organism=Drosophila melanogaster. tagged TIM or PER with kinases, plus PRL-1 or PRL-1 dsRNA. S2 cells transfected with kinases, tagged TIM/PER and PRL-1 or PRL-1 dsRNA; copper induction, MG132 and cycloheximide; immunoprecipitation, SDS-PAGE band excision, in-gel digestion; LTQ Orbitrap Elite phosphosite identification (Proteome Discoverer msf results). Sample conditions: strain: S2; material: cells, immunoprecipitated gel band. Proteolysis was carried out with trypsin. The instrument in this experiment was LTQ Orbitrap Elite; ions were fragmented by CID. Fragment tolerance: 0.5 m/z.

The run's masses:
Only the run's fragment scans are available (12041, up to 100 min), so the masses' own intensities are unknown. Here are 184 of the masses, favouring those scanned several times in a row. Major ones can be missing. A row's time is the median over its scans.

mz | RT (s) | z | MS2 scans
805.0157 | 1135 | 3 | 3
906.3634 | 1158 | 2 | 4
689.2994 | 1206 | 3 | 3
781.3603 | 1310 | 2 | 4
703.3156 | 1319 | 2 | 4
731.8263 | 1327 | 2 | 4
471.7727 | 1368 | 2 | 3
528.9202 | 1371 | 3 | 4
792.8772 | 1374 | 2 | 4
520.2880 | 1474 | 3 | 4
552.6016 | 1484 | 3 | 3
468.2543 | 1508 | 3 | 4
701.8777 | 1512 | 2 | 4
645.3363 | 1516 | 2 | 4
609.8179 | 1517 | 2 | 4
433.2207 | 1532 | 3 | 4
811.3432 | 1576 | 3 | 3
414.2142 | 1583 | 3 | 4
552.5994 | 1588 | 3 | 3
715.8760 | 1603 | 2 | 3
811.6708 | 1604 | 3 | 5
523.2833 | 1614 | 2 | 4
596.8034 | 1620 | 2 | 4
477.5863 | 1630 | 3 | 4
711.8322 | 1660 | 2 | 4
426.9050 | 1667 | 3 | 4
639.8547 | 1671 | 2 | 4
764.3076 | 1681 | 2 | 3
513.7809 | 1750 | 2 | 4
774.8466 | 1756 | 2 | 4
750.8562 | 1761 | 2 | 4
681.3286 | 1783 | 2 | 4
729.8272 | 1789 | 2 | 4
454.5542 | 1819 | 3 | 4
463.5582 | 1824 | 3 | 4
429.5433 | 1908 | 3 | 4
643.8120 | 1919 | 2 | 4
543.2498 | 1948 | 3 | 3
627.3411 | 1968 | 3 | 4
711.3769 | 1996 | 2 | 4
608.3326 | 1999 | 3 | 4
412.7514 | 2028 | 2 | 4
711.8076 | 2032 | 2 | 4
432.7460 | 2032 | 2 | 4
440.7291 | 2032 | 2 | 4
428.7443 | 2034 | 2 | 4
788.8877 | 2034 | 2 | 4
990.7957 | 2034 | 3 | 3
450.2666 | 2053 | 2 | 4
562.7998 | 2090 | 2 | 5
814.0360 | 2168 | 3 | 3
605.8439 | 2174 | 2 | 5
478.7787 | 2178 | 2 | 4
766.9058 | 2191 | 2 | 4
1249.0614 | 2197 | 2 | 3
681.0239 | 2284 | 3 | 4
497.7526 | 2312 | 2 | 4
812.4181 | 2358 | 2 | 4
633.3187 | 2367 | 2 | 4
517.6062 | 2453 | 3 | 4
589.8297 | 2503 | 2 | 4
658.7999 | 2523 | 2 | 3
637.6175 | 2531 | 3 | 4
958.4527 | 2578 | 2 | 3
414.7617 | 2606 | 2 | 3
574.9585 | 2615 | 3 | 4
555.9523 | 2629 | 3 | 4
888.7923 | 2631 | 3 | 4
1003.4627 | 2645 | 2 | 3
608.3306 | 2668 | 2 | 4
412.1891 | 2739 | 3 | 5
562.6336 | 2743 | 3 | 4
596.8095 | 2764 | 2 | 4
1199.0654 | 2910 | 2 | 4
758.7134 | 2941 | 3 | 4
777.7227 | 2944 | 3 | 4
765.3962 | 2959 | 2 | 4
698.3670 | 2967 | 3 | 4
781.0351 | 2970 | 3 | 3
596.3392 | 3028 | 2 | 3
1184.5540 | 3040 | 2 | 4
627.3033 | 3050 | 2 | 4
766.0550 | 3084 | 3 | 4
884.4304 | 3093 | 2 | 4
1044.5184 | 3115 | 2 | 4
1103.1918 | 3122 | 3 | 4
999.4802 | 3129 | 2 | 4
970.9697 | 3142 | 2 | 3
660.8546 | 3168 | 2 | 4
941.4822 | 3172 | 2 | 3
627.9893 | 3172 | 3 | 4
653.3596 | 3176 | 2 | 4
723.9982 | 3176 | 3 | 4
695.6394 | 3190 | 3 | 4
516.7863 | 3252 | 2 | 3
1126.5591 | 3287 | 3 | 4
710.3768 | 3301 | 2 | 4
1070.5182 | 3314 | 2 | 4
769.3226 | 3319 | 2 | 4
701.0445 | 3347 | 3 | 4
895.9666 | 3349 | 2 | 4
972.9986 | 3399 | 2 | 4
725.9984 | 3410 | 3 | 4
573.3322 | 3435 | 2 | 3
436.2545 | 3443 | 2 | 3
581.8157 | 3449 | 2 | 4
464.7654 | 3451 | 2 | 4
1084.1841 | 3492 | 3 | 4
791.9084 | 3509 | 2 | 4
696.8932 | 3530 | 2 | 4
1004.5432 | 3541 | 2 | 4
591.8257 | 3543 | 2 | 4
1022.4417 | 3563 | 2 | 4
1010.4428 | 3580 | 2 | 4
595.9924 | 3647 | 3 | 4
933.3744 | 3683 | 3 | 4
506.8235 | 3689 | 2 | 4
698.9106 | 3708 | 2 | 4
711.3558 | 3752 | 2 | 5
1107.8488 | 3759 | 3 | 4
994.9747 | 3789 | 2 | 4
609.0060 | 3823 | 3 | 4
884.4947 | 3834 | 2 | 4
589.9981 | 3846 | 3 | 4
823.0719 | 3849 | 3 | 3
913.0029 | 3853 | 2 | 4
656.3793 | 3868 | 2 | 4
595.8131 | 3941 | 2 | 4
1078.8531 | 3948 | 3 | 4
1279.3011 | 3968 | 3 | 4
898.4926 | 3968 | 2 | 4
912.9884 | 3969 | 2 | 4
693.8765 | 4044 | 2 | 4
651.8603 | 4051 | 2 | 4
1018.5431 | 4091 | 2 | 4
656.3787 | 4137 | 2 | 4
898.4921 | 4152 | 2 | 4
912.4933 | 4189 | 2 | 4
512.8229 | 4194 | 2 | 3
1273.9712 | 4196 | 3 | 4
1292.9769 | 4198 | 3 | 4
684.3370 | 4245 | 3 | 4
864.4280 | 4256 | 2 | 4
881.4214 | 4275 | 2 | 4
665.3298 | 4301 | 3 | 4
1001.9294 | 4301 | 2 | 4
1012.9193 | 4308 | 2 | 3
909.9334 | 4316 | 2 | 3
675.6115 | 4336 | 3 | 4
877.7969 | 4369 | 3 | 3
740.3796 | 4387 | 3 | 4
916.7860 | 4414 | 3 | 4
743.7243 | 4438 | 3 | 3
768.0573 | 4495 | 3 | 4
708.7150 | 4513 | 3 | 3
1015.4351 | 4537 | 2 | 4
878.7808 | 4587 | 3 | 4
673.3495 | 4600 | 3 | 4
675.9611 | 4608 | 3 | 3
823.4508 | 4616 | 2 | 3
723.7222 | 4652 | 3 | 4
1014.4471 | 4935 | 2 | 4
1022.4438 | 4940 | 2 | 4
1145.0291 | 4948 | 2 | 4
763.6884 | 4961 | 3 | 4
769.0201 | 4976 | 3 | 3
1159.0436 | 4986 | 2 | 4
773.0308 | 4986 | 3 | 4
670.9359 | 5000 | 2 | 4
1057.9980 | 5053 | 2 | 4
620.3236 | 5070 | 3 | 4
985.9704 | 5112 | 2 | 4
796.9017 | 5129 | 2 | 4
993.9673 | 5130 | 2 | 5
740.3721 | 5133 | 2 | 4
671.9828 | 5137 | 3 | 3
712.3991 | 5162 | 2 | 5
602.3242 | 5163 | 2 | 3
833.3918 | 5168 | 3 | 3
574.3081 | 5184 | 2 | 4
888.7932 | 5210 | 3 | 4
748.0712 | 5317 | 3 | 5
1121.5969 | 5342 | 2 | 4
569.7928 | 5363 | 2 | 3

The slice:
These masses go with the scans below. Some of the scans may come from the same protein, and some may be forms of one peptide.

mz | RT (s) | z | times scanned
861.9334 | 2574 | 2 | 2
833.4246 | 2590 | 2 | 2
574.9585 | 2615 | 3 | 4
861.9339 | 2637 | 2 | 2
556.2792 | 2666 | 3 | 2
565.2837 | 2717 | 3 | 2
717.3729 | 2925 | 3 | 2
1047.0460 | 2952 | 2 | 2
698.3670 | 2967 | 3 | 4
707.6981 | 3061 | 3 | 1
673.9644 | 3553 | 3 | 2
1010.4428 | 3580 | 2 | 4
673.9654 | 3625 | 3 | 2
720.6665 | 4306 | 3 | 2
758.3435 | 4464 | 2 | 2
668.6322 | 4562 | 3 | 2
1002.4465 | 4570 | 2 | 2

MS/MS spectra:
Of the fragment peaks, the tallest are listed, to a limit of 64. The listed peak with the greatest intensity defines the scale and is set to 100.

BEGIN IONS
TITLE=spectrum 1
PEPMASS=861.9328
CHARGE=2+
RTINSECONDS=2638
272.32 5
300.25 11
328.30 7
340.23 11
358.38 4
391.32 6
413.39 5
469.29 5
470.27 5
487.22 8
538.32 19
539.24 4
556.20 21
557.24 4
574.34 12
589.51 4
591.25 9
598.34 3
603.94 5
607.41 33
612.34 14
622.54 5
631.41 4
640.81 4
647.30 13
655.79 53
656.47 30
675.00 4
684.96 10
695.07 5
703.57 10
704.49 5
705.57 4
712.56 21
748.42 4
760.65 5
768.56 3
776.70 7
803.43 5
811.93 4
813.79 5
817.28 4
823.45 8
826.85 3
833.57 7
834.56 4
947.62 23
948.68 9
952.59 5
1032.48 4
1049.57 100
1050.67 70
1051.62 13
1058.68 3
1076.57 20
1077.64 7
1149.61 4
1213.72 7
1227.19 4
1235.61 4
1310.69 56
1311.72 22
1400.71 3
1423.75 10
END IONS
Peptide call: [Carbamidomethyl]-LELPHENELTVSER 60%; alternatively LE[Carbamidomethyl]LPHENELTVSER 15%
Same sequence; the site is what is uncertain.
Source protein: Period circadian protein (per, P07663), if the peptide is right
Labelled peaks for the leading candidate: {"a2": 272.32, "b2": 300.25, "y3": 391.32, "b3": 413.39, "y5-NH3": 574.34, "y5": 591.25, "y10++": 607.41, "b5": 647.30, "y11++": 655.79, "y12-H2O++": 703.57, "y12++": 712.56, "a6": 748.42, "y7": 833.57, "y7 isotope": 834.56, "y8": 947.62, "y8 isotope": 948.68, "y9-H2O": 1058.68, "y9": 1076.57, "y9 isotope": 1077.64, "y10": 1213.72, "y11": 1310.69, "y11 isotope": 1311.72, "y12": 1423.75}

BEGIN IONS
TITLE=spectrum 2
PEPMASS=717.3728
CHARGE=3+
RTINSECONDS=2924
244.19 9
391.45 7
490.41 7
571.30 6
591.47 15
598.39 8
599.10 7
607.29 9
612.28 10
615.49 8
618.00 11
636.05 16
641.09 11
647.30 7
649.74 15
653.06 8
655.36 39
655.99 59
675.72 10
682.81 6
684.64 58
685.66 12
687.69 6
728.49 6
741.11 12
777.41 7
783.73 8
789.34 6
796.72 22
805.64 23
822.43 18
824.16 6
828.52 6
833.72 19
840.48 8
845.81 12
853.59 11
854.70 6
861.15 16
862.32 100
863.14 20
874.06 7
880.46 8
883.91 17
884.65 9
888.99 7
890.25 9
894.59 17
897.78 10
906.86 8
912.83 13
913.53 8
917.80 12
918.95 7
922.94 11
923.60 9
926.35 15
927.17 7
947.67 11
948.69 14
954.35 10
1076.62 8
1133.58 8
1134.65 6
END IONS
Peptide call: ADLKLE[Carbamidomethyl]LPHENELTVSER 20%; alternatively [Carbamidomethyl]-ADLKLELPHENELTVSER 20%; alternatively AD[Carbamidomethyl]LKLELPHENELTVSER 15%; alternatively ADLKLELPH[Carbamidomethyl]ENELTVSER 5%
Same sequence; the site is what is uncertain.
Source protein: Period circadian protein (per, P07663), if the peptide is right
Labelled peaks for the leading candidate: {"y3": 391.45, "y4": 490.41, "y5": 591.47, "y10++": 607.29, "y15+++": 618.00, "y11++": 655.99, "y13-H2O++": 796.72, "y13++": 805.64, "y7": 833.72, "b7": 840.48, "y14++": 862.32, "b15++": 880.46, "y15++": 926.35, "y8": 947.67, "y9": 1076.62}

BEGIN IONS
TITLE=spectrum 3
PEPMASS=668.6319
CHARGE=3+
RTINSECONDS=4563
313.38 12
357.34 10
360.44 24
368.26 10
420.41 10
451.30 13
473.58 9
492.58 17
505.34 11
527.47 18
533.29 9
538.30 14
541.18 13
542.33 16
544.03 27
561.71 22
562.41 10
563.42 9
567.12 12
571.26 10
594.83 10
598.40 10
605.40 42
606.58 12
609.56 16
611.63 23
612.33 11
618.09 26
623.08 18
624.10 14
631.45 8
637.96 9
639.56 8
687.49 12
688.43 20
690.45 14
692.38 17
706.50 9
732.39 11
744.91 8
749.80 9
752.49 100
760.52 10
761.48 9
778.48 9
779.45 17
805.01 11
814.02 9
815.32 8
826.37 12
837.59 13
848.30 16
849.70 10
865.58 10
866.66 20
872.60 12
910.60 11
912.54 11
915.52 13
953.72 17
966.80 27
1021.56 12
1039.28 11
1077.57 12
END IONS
Peptide call: C[Carbamidomethyl]QALASFMETLM[Oxidation]DEVSR 98%
Source protein: Period circadian protein (per, P07663)
Labelled peaks: {"y5": 605.40, "y5 isotope": 606.58, "b6": 631.45, "y11++": 687.49, "y6": 752.49, "b7-H2O": 760.52, "b7": 778.48, "y7": 865.58, "b16++": 915.52}

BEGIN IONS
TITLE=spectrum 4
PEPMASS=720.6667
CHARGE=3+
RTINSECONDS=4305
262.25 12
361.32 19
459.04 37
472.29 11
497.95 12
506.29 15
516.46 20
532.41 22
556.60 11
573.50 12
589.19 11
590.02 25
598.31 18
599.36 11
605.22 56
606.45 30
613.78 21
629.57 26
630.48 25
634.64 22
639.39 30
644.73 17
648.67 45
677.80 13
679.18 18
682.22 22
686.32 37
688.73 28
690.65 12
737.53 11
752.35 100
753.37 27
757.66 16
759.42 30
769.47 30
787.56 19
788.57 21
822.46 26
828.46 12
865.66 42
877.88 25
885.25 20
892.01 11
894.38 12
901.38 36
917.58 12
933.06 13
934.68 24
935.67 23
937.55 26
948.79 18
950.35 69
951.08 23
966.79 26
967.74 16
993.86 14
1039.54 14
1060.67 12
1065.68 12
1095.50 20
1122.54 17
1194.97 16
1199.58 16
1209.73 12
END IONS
Relative to scan 3, the neutral mass is about 156.10 Da heavier. Shared peaks include that scan's y6 and y7. Moved by the same mass: scan 3's b6 to 787.56 (b7 here), b7 to 934.68 (b8 here).
Peptide call: RC[Carbamidomethyl]QALASFMETLM[Oxidation]DEVSR 99%
Source protein: Period circadian protein (per, P07663)
Labelled peaks: {"y2": 262.25, "y3": 361.32, "b4": 516.46, "b10-H2O++": 589.19, "y5 or y10-H2O++": 605.22, "b5": 629.57, "b11++": 648.67, "y6": 752.35, "y6 isotope": 753.37, "b7": 787.56, "y7": 865.66, "b8-NH3": 917.58, "b8": 934.68, "b16++": 950.35, "y8": 966.79, "y8 isotope": 967.74, "b17++ or y17-H2O++": 993.86, "b9": 1065.68}

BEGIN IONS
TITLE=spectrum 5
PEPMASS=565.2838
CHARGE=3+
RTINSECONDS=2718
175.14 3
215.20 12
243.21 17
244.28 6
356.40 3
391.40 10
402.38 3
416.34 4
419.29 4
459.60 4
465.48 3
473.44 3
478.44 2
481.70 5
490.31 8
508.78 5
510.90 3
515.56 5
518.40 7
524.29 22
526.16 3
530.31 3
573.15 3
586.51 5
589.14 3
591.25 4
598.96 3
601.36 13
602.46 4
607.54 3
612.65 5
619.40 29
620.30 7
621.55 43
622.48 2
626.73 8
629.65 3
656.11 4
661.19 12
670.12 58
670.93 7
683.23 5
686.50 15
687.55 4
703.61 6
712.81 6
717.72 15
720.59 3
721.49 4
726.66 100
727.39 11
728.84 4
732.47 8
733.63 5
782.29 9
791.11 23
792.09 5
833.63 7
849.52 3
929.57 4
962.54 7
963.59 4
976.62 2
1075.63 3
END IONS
Peptide call: LELPHENELTVS[Formyl]ER 70%; alternatively LELPHENELT[Formyl]VSER 20%
Same sequence; the site is what is uncertain.
Source protein: Period circadian protein (per, P07663)
Labelled peaks for the leading candidate: {"y1": 175.14, "a2": 215.20, "b2": 243.21, "b3": 356.40, "y3": 419.29, "y4": 518.40, "y5-H2O": 601.36, "y5-H2O isotope": 602.46, "y5": 619.40, "y5 isotope": 620.30, "y10++": 621.55, "y11++": 670.12, "y12-H2O++": 717.72, "y12++": 726.66, "y6": 732.47, "y6 isotope": 733.63, "y13-H2O++ or y13-NH3++": 782.29, "y13++": 791.11, "b7": 833.63, "b8": 962.54, "b8 isotope": 963.59, "b9": 1075.63}

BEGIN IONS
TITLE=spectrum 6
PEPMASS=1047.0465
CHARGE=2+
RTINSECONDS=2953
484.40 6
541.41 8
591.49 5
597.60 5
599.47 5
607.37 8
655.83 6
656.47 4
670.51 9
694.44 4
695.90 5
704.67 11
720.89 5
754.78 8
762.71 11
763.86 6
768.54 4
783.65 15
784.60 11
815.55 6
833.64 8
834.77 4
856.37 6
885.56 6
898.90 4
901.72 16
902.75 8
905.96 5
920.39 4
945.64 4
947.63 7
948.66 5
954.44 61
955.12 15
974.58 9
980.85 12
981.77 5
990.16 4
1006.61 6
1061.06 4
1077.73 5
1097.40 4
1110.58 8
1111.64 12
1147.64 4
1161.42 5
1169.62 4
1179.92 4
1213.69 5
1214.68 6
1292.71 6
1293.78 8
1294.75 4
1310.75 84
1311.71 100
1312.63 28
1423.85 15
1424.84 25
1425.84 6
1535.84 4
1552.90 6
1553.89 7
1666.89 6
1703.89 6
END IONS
Peptide call: ADLKLELPHENELTVSER 99%
Source protein: Period circadian protein (per, P07663)
Labelled peaks: {"b5": 541.41, "y5": 591.49, "y10++": 607.37, "b6": 670.51, "y6": 704.67, "b7": 783.65, "y7-H2O": 815.55, "y7": 833.64, "y7 isotope": 834.77, "y8": 947.63, "y8 isotope": 948.66, "y16++": 954.44, "y10": 1213.69, "y11-H2O": 1292.71, "y11-NH3": 1293.78, "y11-NH3 isotope": 1294.75, "y11": 1310.75, "y12": 1423.85, "y13-NH3": 1535.84, "y13": 1552.90, "y13 isotope": 1553.89}

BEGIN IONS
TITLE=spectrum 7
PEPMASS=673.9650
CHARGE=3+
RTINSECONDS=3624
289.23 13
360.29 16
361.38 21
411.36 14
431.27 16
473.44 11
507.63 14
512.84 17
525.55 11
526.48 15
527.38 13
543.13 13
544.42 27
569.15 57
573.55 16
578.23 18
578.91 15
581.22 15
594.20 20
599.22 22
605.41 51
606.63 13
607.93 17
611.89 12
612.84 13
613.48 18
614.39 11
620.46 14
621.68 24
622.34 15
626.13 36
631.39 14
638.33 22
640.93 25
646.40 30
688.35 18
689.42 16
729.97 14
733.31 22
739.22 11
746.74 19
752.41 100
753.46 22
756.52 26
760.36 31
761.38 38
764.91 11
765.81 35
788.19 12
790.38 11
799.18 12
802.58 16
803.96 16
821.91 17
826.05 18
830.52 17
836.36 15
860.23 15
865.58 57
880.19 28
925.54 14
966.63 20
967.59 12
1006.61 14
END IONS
Compared with scan 3, the neutral mass is about 16.00 Da heavier. Recurring here: scan 3's b6, y5, y6 and y7.
Peptide call: C[Carbamidomethyl]QALASFM[Oxidation]ETLM[Oxidation]DEVSR 99%
Source protein: Period circadian protein (per, P07663)
Labelled peaks: {"b2": 289.23, "b3": 360.29, "y3": 361.38, "b5": 544.42, "y5": 605.41, "b11-H2O++": 626.13, "b6": 631.39, "y12++": 739.22, "y6": 752.41, "y6 isotope": 753.46, "b13++": 765.81, "b14++": 830.52, "y7": 865.58, "b15++": 880.19, "b8": 925.54, "y8": 966.63, "y8 isotope": 967.59}

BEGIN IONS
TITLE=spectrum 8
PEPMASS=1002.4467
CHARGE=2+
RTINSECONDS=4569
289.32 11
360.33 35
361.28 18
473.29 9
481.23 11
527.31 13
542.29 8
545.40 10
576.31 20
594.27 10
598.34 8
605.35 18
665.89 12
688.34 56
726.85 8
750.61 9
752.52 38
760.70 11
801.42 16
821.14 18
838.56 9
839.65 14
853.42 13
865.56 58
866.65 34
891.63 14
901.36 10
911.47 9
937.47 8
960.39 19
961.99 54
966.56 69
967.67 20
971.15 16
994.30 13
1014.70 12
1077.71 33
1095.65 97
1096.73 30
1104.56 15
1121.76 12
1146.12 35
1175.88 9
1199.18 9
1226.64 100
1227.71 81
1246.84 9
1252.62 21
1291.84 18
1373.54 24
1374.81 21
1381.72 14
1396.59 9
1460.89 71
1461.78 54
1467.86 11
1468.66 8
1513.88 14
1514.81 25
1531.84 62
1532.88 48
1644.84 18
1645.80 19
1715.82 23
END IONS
The same neutral mass as scan 3, at another charge and at about the same time. Shared peaks include scan 3's y5, y6 and y7.
Peptide call: C[Carbamidomethyl]QALASFMETLM[Oxidation]DEVSR 99%
Source protein: Period circadian protein (per, P07663)
Labelled peaks: {"b2": 289.32, "b3": 360.33, "b4": 473.29, "b5-NH3": 527.31, "y5": 605.35, "y6": 752.52, "y7": 865.56, "y7 isotope": 866.65, "y8": 966.56, "y8 isotope": 967.67, "y9": 1095.65, "y9 isotope": 1096.73, "y10": 1226.64, "y10 isotope": 1227.71, "b11": 1252.62, "b12-H2O": 1381.72, "y12": 1460.89, "y12 isotope": 1461.78, "y13-H2O": 1513.88, "b13": 1514.81, "y13": 1531.84, "y13 isotope": 1532.88, "y14": 1644.84, "y14 isotope": 1645.80, "y15": 1715.82}

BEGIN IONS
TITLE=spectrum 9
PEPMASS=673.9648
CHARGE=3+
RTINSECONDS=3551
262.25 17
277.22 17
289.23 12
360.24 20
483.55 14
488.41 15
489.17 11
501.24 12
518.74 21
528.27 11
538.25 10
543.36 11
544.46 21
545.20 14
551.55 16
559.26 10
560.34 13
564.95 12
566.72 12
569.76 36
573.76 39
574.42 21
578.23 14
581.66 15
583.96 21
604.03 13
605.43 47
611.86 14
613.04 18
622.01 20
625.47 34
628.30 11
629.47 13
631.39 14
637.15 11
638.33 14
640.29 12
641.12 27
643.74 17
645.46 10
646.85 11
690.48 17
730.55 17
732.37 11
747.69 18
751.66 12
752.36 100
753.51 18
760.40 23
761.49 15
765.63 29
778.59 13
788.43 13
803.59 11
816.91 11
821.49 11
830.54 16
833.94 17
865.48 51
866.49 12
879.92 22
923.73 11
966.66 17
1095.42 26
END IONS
The same precursor as scan 7. Recurring here: that scan's b5, b6, b14++, b15++, y5, y6, y7 and y8.
Peptide call: C[Carbamidomethyl]QALASFM[Oxidation]ETLM[Oxidation]DEVSR 99%
Source protein: Period circadian protein (per, P07663)
Labelled peaks: {"y2": 262.25, "b2": 289.23, "b3": 360.24, "b5": 544.46, "y5": 605.43, "y10++": 622.01, "b6": 631.39, "y6": 752.36, "y6 isotope": 753.51, "b7-H2O": 760.40, "b7": 778.59, "b14++": 830.54, "y7": 865.48, "b15++": 879.92, "b16++": 923.73, "y8": 966.66, "y9": 1095.42}

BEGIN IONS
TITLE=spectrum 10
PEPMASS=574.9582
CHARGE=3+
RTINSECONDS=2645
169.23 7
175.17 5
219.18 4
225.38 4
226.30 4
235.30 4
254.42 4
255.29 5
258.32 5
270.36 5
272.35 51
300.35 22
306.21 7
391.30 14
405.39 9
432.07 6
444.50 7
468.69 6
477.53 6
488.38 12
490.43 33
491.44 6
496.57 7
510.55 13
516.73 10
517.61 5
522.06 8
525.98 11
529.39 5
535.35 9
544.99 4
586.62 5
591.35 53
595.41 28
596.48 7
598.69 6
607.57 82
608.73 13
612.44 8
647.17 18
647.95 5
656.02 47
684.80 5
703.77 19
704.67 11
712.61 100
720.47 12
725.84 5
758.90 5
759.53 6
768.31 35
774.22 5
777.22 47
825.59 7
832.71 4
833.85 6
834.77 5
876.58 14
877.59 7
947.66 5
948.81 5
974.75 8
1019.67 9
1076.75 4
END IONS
Compared with scan 6, this peptide measures about 370.23 Da lighter. Recurring here: scan 6's y5, y8 and y10++. Shifted by that mass: that scan's b6 to 300.35 (b2 here).
Peptide call: [Carbamidomethyl]-LELPHENELTVSER 80%; alternatively LE[Carbamidomethyl]LPHENELTVSER 5%
Same sequence; the site is what is uncertain.
Source protein: Period circadian protein (per, P07663)
Labelled peaks for the leading candidate: {"y1": 175.17, "a2": 272.35, "b2": 300.35, "y3": 391.30, "y10+++": 405.39, "y4": 490.43, "y4 isotope": 491.44, "b4 or b8++": 510.55, "y5": 591.35, "y10++": 607.57, "y11++": 656.02, "y12-H2O++": 703.77, "y12++": 712.61, "y13++": 777.22, "y8": 947.66, "b8": 1019.67, "y9": 1076.75}

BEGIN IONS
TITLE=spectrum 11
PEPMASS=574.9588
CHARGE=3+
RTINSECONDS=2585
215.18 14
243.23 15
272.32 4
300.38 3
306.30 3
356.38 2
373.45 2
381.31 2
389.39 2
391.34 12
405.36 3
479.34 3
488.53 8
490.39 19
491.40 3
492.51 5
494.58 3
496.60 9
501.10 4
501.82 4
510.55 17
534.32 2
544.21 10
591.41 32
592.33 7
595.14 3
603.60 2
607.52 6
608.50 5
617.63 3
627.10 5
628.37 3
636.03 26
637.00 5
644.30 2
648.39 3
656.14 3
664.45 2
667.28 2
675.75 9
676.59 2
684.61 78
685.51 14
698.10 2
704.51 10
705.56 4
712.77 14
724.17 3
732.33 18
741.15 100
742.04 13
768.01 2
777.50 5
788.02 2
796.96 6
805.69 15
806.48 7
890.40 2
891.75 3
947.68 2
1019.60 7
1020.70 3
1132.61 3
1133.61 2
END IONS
Peptide call: LELPHE[Carbamidomethyl]NELTVSER 35%; alternatively LELPH[Carbamidomethyl]ENELTVSER 25%; alternatively LELPHENE[Carbamidomethyl]LTVSER 15%
Same sequence; the site is what is uncertain.
Source protein: Period circadian protein (per, P07663), if the peptide is right
Labelled peaks for the leading candidate: {"a2": 215.18, "b2": 243.23, "b3": 356.38, "y3": 391.34, "y4": 490.39, "y4 isotope": 491.40, "b8++": 510.55, "y5": 591.41, "y5 isotope": 592.33, "b10++": 617.63, "y10++": 636.03, "y11++": 684.61, "y6": 704.51, "y6 isotope": 705.56, "y12++": 741.15, "y13++": 805.69, "y8": 947.68, "b8": 1019.60, "b8 isotope": 1020.70, "b9": 1132.61}

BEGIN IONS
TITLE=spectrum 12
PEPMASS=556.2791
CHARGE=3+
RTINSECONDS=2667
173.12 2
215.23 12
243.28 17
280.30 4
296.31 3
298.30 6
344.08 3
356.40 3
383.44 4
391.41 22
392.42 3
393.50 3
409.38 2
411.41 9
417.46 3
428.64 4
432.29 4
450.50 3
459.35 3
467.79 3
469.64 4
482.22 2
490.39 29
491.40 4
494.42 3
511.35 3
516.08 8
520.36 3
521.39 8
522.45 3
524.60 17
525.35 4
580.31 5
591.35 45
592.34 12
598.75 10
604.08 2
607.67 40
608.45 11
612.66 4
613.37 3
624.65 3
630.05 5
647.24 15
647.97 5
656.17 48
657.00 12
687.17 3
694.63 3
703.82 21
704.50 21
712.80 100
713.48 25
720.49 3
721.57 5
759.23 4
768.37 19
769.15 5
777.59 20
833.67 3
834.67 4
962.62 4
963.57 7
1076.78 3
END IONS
Relative to scan 6, this peptide measures about 426.26 Da lighter. The peaks in common include that scan's y5, y6, y7 and y10++.
Peptide call: LELPHEN[Deamidated]ELTVSER 85%
Source protein: Period circadian protein (per, P07663)
Labelled peaks: {"a2": 215.23, "b2": 243.28, "b3": 356.40, "y3": 391.41, "y3 isotope": 392.42, "y7++": 417.46, "y4": 490.39, "y4 isotope": 491.40, "y5": 591.35, "y5 isotope": 592.34, "y10++": 607.67, "y11++": 656.17, "y6": 704.50, "y12++": 712.80, "y13++": 777.59, "y7": 833.67, "b8": 963.57, "b9": 1076.78}

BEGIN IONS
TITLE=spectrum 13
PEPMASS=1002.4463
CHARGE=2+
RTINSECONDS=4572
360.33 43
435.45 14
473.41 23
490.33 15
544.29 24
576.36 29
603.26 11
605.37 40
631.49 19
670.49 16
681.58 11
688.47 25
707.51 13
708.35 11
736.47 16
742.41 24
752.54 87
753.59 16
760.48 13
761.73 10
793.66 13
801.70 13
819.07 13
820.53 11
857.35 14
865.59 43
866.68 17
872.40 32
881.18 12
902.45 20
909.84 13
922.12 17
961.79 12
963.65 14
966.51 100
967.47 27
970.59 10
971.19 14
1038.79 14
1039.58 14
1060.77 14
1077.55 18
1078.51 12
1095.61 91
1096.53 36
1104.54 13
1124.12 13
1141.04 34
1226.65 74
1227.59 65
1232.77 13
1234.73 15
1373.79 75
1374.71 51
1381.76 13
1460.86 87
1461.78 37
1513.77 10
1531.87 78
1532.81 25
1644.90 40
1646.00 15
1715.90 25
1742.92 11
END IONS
The same precursor as scan 8 and at about the same time. The peaks in common include that scan's y7, y8, y9, y10, y12, y13, y14 and y15.
Peptide call: C[Carbamidomethyl]QALASFMETLM[Oxidation]DEVSR 99%
Source protein: Period circadian protein (per, P07663)
Labelled peaks: {"b3": 360.33, "b4": 473.41, "y4": 490.33, "b5": 544.29, "y5": 605.37, "b6": 631.49, "y6": 752.54, "y6 isotope": 753.59, "b7-H2O": 760.48, "y7": 865.59, "y7 isotope": 866.68, "y8": 966.51, "y8 isotope": 967.47, "y9": 1095.61, "y9 isotope": 1096.53, "y10": 1226.65, "y10 isotope": 1227.59, "b11-H2O": 1234.73, "y11": 1373.79, "y11 isotope": 1374.71, "b12-H2O": 1381.76, "y12": 1460.86, "y12 isotope": 1461.78, "y13-H2O": 1513.77, "y13": 1531.87, "y13 isotope": 1532.81, "y14": 1644.90, "y14 isotope": 1646.00, "y15": 1715.90, "b15": 1742.92}

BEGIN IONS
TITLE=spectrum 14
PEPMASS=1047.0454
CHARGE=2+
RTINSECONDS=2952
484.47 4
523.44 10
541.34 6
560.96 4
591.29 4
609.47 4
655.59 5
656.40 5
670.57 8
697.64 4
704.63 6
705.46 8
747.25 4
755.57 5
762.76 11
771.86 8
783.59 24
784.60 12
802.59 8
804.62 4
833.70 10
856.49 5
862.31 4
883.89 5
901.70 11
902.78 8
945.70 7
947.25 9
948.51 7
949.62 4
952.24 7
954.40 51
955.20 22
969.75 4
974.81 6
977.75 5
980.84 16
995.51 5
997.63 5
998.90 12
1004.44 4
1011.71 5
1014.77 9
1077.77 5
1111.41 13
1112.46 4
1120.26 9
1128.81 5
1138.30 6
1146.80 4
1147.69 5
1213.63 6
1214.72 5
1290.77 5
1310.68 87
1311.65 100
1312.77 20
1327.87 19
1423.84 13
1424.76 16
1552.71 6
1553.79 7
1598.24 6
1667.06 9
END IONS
The same precursor as scan 6 and at about the same time. Recurring here: scan 6's b6, b7, y5, y6, y10, y11, y12 and y16++.
Peptide call: ADLKLELPHENELTVSER 99%
Source protein: Period circadian protein (per, P07663)
Labelled peaks: {"b5-H2O": 523.44, "b5": 541.34, "y5": 591.29, "b6": 670.57, "y6": 704.63, "a7": 755.57, "b7": 783.59, "b7 isotope": 784.60, "y7 or y14++": 833.70, "y16++": 954.40, "y17++": 1011.71, "b10-H2O": 1128.81, "b10": 1146.80, "y10": 1213.63, "y10 isotope": 1214.72, "y11": 1310.68, "y12": 1423.84}

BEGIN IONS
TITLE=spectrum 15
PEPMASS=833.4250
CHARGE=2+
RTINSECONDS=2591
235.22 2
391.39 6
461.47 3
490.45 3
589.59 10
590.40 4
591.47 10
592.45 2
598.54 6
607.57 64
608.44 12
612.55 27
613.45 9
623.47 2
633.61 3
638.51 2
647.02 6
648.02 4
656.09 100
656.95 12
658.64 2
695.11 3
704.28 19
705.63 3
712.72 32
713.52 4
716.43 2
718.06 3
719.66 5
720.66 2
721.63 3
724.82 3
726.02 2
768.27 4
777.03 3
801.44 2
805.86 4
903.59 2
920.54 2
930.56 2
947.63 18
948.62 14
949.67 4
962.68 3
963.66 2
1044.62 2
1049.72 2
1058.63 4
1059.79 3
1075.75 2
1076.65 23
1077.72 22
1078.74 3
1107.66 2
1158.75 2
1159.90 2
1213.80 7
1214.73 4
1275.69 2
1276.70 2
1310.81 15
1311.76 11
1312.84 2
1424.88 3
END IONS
Compared with scan 12, this peptide measures about 0.98 Da lighter. Recurring here: that scan's y3, y4, y5, y10++, y11++ and y12++.
Peptide call: LELPHENELTVSER 99%
Source protein: Period circadian protein (per, P07663)
Labelled peaks: {"y3": 391.39, "y4": 490.45, "y5": 591.47, "y5 isotope": 592.45, "y10++": 607.57, "y11++": 656.09, "y12++": 712.72, "b6": 719.66, "b6 isotope": 720.66, "y13++": 777.03, "y8-NH3": 930.56, "y8": 947.63, "y8 isotope": 948.62, "b8": 962.68, "b9": 1075.75, "y9": 1076.65, "b10-H2O": 1158.75, "y10": 1213.80, "y10 isotope": 1214.73, "y11": 1310.81, "y11 isotope": 1311.76}

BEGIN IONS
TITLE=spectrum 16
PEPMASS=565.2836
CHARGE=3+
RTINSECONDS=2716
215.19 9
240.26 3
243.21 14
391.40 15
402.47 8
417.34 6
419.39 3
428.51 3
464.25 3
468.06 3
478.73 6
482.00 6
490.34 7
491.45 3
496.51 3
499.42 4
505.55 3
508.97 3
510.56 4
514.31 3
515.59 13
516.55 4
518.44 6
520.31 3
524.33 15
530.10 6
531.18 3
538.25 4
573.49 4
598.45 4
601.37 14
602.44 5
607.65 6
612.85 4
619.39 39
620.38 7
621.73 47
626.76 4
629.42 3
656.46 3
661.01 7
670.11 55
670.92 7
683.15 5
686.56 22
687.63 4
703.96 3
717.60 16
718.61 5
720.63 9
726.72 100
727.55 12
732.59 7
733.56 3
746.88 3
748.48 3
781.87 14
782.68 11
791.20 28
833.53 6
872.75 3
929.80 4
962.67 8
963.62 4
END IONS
Compared with scan 15, this peptide measures about 27.99 Da heavier. Shared peaks include scan 15's b8, y3 and y4. Shifted by that mass, divided by the ion's charge: scan 15's y5 to 619.39, y10++ to 621.73, y11++ to 670.11, y12++ to 726.72, y13++ to 791.20.
Peptide call: LELPHENELT[Formyl]VSER 65%; alternatively LELPHENELTVS[Formyl]ER 25%
Same sequence; the site is what is uncertain.
Source protein: Period circadian protein (per, P07663)
Labelled peaks for the leading candidate: {"a2": 215.19, "b2": 243.21, "y3": 391.40, "b7++": 417.34, "b8++": 482.00, "y4": 490.34, "y5-H2O": 601.37, "y5": 619.39, "y5 isotope": 620.38, "y10++": 621.73, "y11++": 670.11, "y12-H2O++": 717.60, "y12++": 726.72, "y6": 732.59, "y6 isotope": 733.56, "y13++": 791.20, "b7": 833.53, "b8": 962.67, "b8 isotope": 963.62}

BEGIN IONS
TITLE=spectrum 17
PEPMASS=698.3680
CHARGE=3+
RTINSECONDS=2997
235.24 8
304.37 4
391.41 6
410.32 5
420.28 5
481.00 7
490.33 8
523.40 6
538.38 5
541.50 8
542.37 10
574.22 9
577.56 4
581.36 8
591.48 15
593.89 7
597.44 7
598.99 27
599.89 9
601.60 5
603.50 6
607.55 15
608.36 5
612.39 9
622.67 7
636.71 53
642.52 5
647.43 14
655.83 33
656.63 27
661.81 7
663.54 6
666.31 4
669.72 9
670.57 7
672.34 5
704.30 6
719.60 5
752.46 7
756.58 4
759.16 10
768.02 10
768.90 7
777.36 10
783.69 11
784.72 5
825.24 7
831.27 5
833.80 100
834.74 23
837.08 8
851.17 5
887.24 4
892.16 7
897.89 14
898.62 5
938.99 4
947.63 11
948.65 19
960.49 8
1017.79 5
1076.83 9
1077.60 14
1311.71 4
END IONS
Same neutral mass as scan 6, at another charge. Recurring here: that scan's b5, b6, b7, y5, y8 and y10++.
Peptide call: ADLKLELPHENELTVSER 99%
Source protein: Period circadian protein (per, P07663)
Labelled peaks: {"y2": 304.37, "y3": 391.41, "b4-H2O": 410.32, "y4": 490.33, "b5-H2O": 523.40, "b5": 541.50, "b10++": 574.22, "y5": 591.48, "y10++": 607.55, "y16+++": 636.71, "a6": 642.52, "y11++": 655.83, "b6": 670.57, "y13-H2O++": 768.02, "y13++": 777.36, "b7": 783.69, "b7 isotope": 784.72, "y14++": 833.80, "y15++": 897.89, "y8": 947.63, "b9": 1017.79, "y9": 1076.83}

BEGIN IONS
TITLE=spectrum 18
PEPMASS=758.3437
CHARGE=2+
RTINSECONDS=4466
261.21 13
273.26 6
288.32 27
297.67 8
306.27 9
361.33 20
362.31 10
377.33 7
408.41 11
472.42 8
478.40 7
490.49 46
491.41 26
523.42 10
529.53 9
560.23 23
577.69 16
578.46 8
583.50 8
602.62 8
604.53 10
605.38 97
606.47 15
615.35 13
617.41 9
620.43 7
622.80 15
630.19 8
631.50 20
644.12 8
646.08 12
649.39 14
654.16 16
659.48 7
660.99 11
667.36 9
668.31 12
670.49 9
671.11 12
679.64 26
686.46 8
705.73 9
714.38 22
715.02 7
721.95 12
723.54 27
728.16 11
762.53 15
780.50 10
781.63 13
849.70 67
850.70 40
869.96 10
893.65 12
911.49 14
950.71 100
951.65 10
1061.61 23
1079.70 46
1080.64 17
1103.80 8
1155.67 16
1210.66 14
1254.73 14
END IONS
Compared with scan 13, this peptide measures about 488.21 Da lighter. Recurring here: scan 13's y4 and y5. Moved by the same mass: that scan's b15 to 1254.73 (b11 here).
Peptide call: ASFMETLMDEVSR 99%
Source protein: Period circadian protein (per, P07663)
Labelled peaks: {"b3-H2O": 288.32, "b3": 306.27, "y3": 361.33, "y4-H2O": 472.42, "y4": 490.49, "y5": 605.38, "y5 isotope": 606.47, "b6-H2O": 649.39, "b6": 667.36, "y11++": 679.64, "b7-H2O": 762.53, "b7": 780.50, "y7": 849.70, "y7 isotope": 850.70, "b8-H2O": 893.65, "b8": 911.49, "y8": 950.71, "y8 isotope": 951.65, "y9-H2O": 1061.61, "y9": 1079.70, "y9 isotope": 1080.64, "b10": 1155.67, "y10": 1210.66, "b11": 1254.73}

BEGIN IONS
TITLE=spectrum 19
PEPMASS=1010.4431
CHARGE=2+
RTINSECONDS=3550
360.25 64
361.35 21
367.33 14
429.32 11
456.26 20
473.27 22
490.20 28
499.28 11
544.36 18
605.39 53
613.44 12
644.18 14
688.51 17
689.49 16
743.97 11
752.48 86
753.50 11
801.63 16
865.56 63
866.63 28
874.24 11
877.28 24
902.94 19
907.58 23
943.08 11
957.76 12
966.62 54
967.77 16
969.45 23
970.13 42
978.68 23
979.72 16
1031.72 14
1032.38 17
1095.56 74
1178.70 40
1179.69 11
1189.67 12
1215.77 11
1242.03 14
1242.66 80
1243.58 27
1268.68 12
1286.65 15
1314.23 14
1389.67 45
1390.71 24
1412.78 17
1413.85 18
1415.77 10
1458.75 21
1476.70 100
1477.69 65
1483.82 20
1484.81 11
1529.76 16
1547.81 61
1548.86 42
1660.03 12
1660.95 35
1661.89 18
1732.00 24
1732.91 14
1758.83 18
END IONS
Same neutral mass as scan 9, in a different charge state and at about the same time. Recurring here: scan 9's b3, b5, y5, y6, y7, y8 and y9.
Peptide call: C[Carbamidomethyl]QALASFM[Oxidation]ETLM[Oxidation]DEVSR 99%
Source protein: Period circadian protein (per, P07663)
Labelled peaks: {"b3": 360.25, "y3": 361.35, "b4-NH3": 456.26, "b4": 473.27, "b5": 544.36, "y5": 605.39, "b6-H2O": 613.44, "y6": 752.48, "y6 isotope": 753.50, "y7": 865.56, "b8-H2O": 907.58, "y8": 966.62, "y8 isotope": 967.77, "y9": 1095.56, "y10": 1242.66, "y10 isotope": 1243.58, "b11": 1268.68, "y11": 1389.67, "y11 isotope": 1390.71, "b12": 1415.77, "y12-H2O": 1458.75, "y12": 1476.70, "y12 isotope": 1477.69, "y13-H2O": 1529.76, "y13": 1547.81, "y13 isotope": 1548.86, "y14": 1660.95, "y14 isotope": 1661.89, "y15": 1732.00, "y15 isotope": 1732.91, "b15": 1758.83}

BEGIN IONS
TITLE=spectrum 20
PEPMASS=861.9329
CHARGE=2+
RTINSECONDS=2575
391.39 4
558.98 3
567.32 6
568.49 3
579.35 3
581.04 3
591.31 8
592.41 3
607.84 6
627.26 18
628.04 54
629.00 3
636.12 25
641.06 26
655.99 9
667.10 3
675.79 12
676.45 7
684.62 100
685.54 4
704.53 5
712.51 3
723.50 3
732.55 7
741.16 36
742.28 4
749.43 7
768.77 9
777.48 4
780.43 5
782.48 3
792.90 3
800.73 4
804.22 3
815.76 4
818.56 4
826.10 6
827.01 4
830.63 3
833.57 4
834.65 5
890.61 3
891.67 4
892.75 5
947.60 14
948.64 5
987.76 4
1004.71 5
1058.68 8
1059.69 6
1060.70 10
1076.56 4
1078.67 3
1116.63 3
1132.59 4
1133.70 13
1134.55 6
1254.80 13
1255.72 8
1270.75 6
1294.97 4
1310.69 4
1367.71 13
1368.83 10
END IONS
Peptide call: LELPH[Carbamidomethyl]ENELTVSER 35%; alternatively LELPHE[Carbamidomethyl]NELTVSER 25%; alternatively LELPHENE[Carbamidomethyl]LTVSER 10%
Same sequence; the site is what is uncertain.
Source protein: Period circadian protein (per, P07663), if the peptide is right
Labelled peaks for the leading candidate: {"y3": 391.39, "y5": 591.31, "y5 isotope": 592.41, "y10++": 636.12, "y11++": 684.62, "y6": 704.53, "y12++": 741.16, "y7": 833.57, "b7": 890.61, "y8": 947.60, "y8 isotope": 948.64, "y9-H2O": 1058.68, "y9": 1076.56, "b9": 1132.59, "y10": 1270.75, "y11": 1367.71, "y11 isotope": 1368.83}

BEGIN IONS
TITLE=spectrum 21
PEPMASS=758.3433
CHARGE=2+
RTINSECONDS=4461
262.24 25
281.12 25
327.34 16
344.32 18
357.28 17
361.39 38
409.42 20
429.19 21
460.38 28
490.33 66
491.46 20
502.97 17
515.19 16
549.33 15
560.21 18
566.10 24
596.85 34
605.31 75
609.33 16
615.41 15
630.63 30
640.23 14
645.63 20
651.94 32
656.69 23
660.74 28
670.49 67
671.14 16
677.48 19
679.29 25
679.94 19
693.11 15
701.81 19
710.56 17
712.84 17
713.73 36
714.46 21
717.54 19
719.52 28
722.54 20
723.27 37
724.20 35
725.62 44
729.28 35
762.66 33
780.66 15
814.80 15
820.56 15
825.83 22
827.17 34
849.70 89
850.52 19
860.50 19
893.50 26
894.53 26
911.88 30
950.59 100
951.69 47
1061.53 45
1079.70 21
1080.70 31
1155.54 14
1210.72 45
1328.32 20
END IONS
Same precursor as scan 18 and at about the same time. The peaks in common include scan 18's b10, y3, y4, y5, y7, y8, y9 and y10.
Peptide call: ASFMETLMDEVSR 99%
Source protein: Period circadian protein (per, P07663)
Labelled peaks: {"y2": 262.24, "y3-NH3": 344.32, "y3": 361.39, "a4": 409.42, "y4": 490.33, "y4 isotope": 491.46, "y5": 605.31, "y6-NH3": 719.52, "y12++": 723.27, "b7": 780.66, "y7": 849.70, "y7 isotope": 850.52, "b8-H2O": 893.50, "y8": 950.59, "y8 isotope": 951.69, "y9": 1079.70, "b10": 1155.54, "y10": 1210.72}

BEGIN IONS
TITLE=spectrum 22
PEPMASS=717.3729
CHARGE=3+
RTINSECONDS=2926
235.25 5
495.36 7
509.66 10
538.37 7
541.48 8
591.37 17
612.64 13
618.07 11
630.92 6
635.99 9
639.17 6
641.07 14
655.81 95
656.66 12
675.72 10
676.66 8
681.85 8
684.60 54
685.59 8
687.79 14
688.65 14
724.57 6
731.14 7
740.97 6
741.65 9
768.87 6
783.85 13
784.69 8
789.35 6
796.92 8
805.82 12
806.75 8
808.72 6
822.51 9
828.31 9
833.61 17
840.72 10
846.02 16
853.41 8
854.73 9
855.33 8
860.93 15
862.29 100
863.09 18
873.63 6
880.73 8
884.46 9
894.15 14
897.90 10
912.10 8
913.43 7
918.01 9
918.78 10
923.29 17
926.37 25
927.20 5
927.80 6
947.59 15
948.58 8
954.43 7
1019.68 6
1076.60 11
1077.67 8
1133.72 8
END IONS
Peptide call: unidentified

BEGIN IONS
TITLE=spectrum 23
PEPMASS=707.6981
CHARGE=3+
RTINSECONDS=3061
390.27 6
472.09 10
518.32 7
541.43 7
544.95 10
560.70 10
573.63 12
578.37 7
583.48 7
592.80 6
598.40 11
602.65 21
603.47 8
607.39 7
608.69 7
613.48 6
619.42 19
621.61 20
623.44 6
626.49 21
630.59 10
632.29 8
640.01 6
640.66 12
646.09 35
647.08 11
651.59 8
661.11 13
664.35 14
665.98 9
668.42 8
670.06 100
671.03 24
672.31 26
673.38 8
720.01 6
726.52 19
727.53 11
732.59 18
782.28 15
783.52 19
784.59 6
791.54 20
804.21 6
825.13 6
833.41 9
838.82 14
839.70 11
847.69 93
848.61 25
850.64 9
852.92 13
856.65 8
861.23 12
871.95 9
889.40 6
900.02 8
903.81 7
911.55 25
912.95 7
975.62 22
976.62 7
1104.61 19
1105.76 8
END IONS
Relative to scan 17, the neutral mass is about 27.99 Da heavier. Recurring here: that scan's b5 and b7. Moved by the same mass, divided by the ion's charge: that scan's y4 to 518.32, y5 to 619.42, y8 to 975.62, y9 to 1104.61, y10++ to 621.61.
Peptide call: ADLKLELPHENELTVS[Formyl]ER 75%; alternatively ADLKLELPHENELT[Formyl]VSER 10%
Same sequence; the site is what is uncertain.
Source protein: Period circadian protein (per, P07663)
Labelled peaks for the leading candidate: {"y4": 518.32, "b5": 541.43, "y5": 619.42, "y10++": 621.61, "y16+++": 646.09, "y11++": 670.06, "y12++": 726.52, "y6": 732.59, "b7": 783.52, "b7 isotope": 784.59, "y14++": 847.69, "y15++": 911.55, "y8": 975.62, "y8 isotope": 976.62, "y9": 1104.61, "y9 isotope": 1105.76}

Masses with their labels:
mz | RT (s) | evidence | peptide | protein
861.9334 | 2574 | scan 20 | LELPH[Carbamidomethyl]ENELTVSER (only a guess) | per, if the peptide is right
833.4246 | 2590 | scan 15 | LELPHENELTVSER | per
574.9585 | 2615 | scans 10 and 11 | [Carbamidomethyl]-LELPHENELTVSER (site uncertain) | per
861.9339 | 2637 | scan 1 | [Carbamidomethyl]-LELPHENELTVSER (uncertain) | per, if the peptide is right
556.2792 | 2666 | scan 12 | LELPHEN[Deamidated]ELTVSER | per
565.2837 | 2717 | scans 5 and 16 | LELPHENELTVS[Formyl]ER (site uncertain) | per
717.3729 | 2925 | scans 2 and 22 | ADLKLE[Carbamidomethyl]LPHENELTVSER (only a guess) | per, if the peptide is right
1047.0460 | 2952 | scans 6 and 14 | ADLKLELPHENELTVSER | per
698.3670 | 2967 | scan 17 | ADLKLELPHENELTVSER | per
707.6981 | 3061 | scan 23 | ADLKLELPHENELTVS[Formyl]ER (site uncertain) | per
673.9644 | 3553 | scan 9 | C[Carbamidomethyl]QALASFM[Oxidation]ETLM[Oxidation]DEVSR | per
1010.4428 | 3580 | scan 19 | C[Carbamidomethyl]QALASFM[Oxidation]ETLM[Oxidation]DEVSR | per
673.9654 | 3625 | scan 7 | C[Carbamidomethyl]QALASFM[Oxidation]ETLM[Oxidation]DEVSR | per
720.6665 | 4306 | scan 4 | RC[Carbamidomethyl]QALASFMETLM[Oxidation]DEVSR | per
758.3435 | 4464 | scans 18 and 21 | ASFMETLMDEVSR | per
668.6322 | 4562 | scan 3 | C[Carbamidomethyl]QALASFMETLM[Oxidation]DEVSR | per
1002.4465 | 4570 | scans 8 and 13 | C[Carbamidomethyl]QALASFMETLM[Oxidation]DEVSR | per

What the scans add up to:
- Scans 3, 4, 5, 6, 7, 8, 9, 10, 12, 13, 14, 15, 16, 17, 18, 19, 21 and 23: 5 peptides of Period circadian protein (per, P07663). These scans cover residues 552-587 of its 1224 residues. Scans 1, 2, 11 and 20 may belong here too.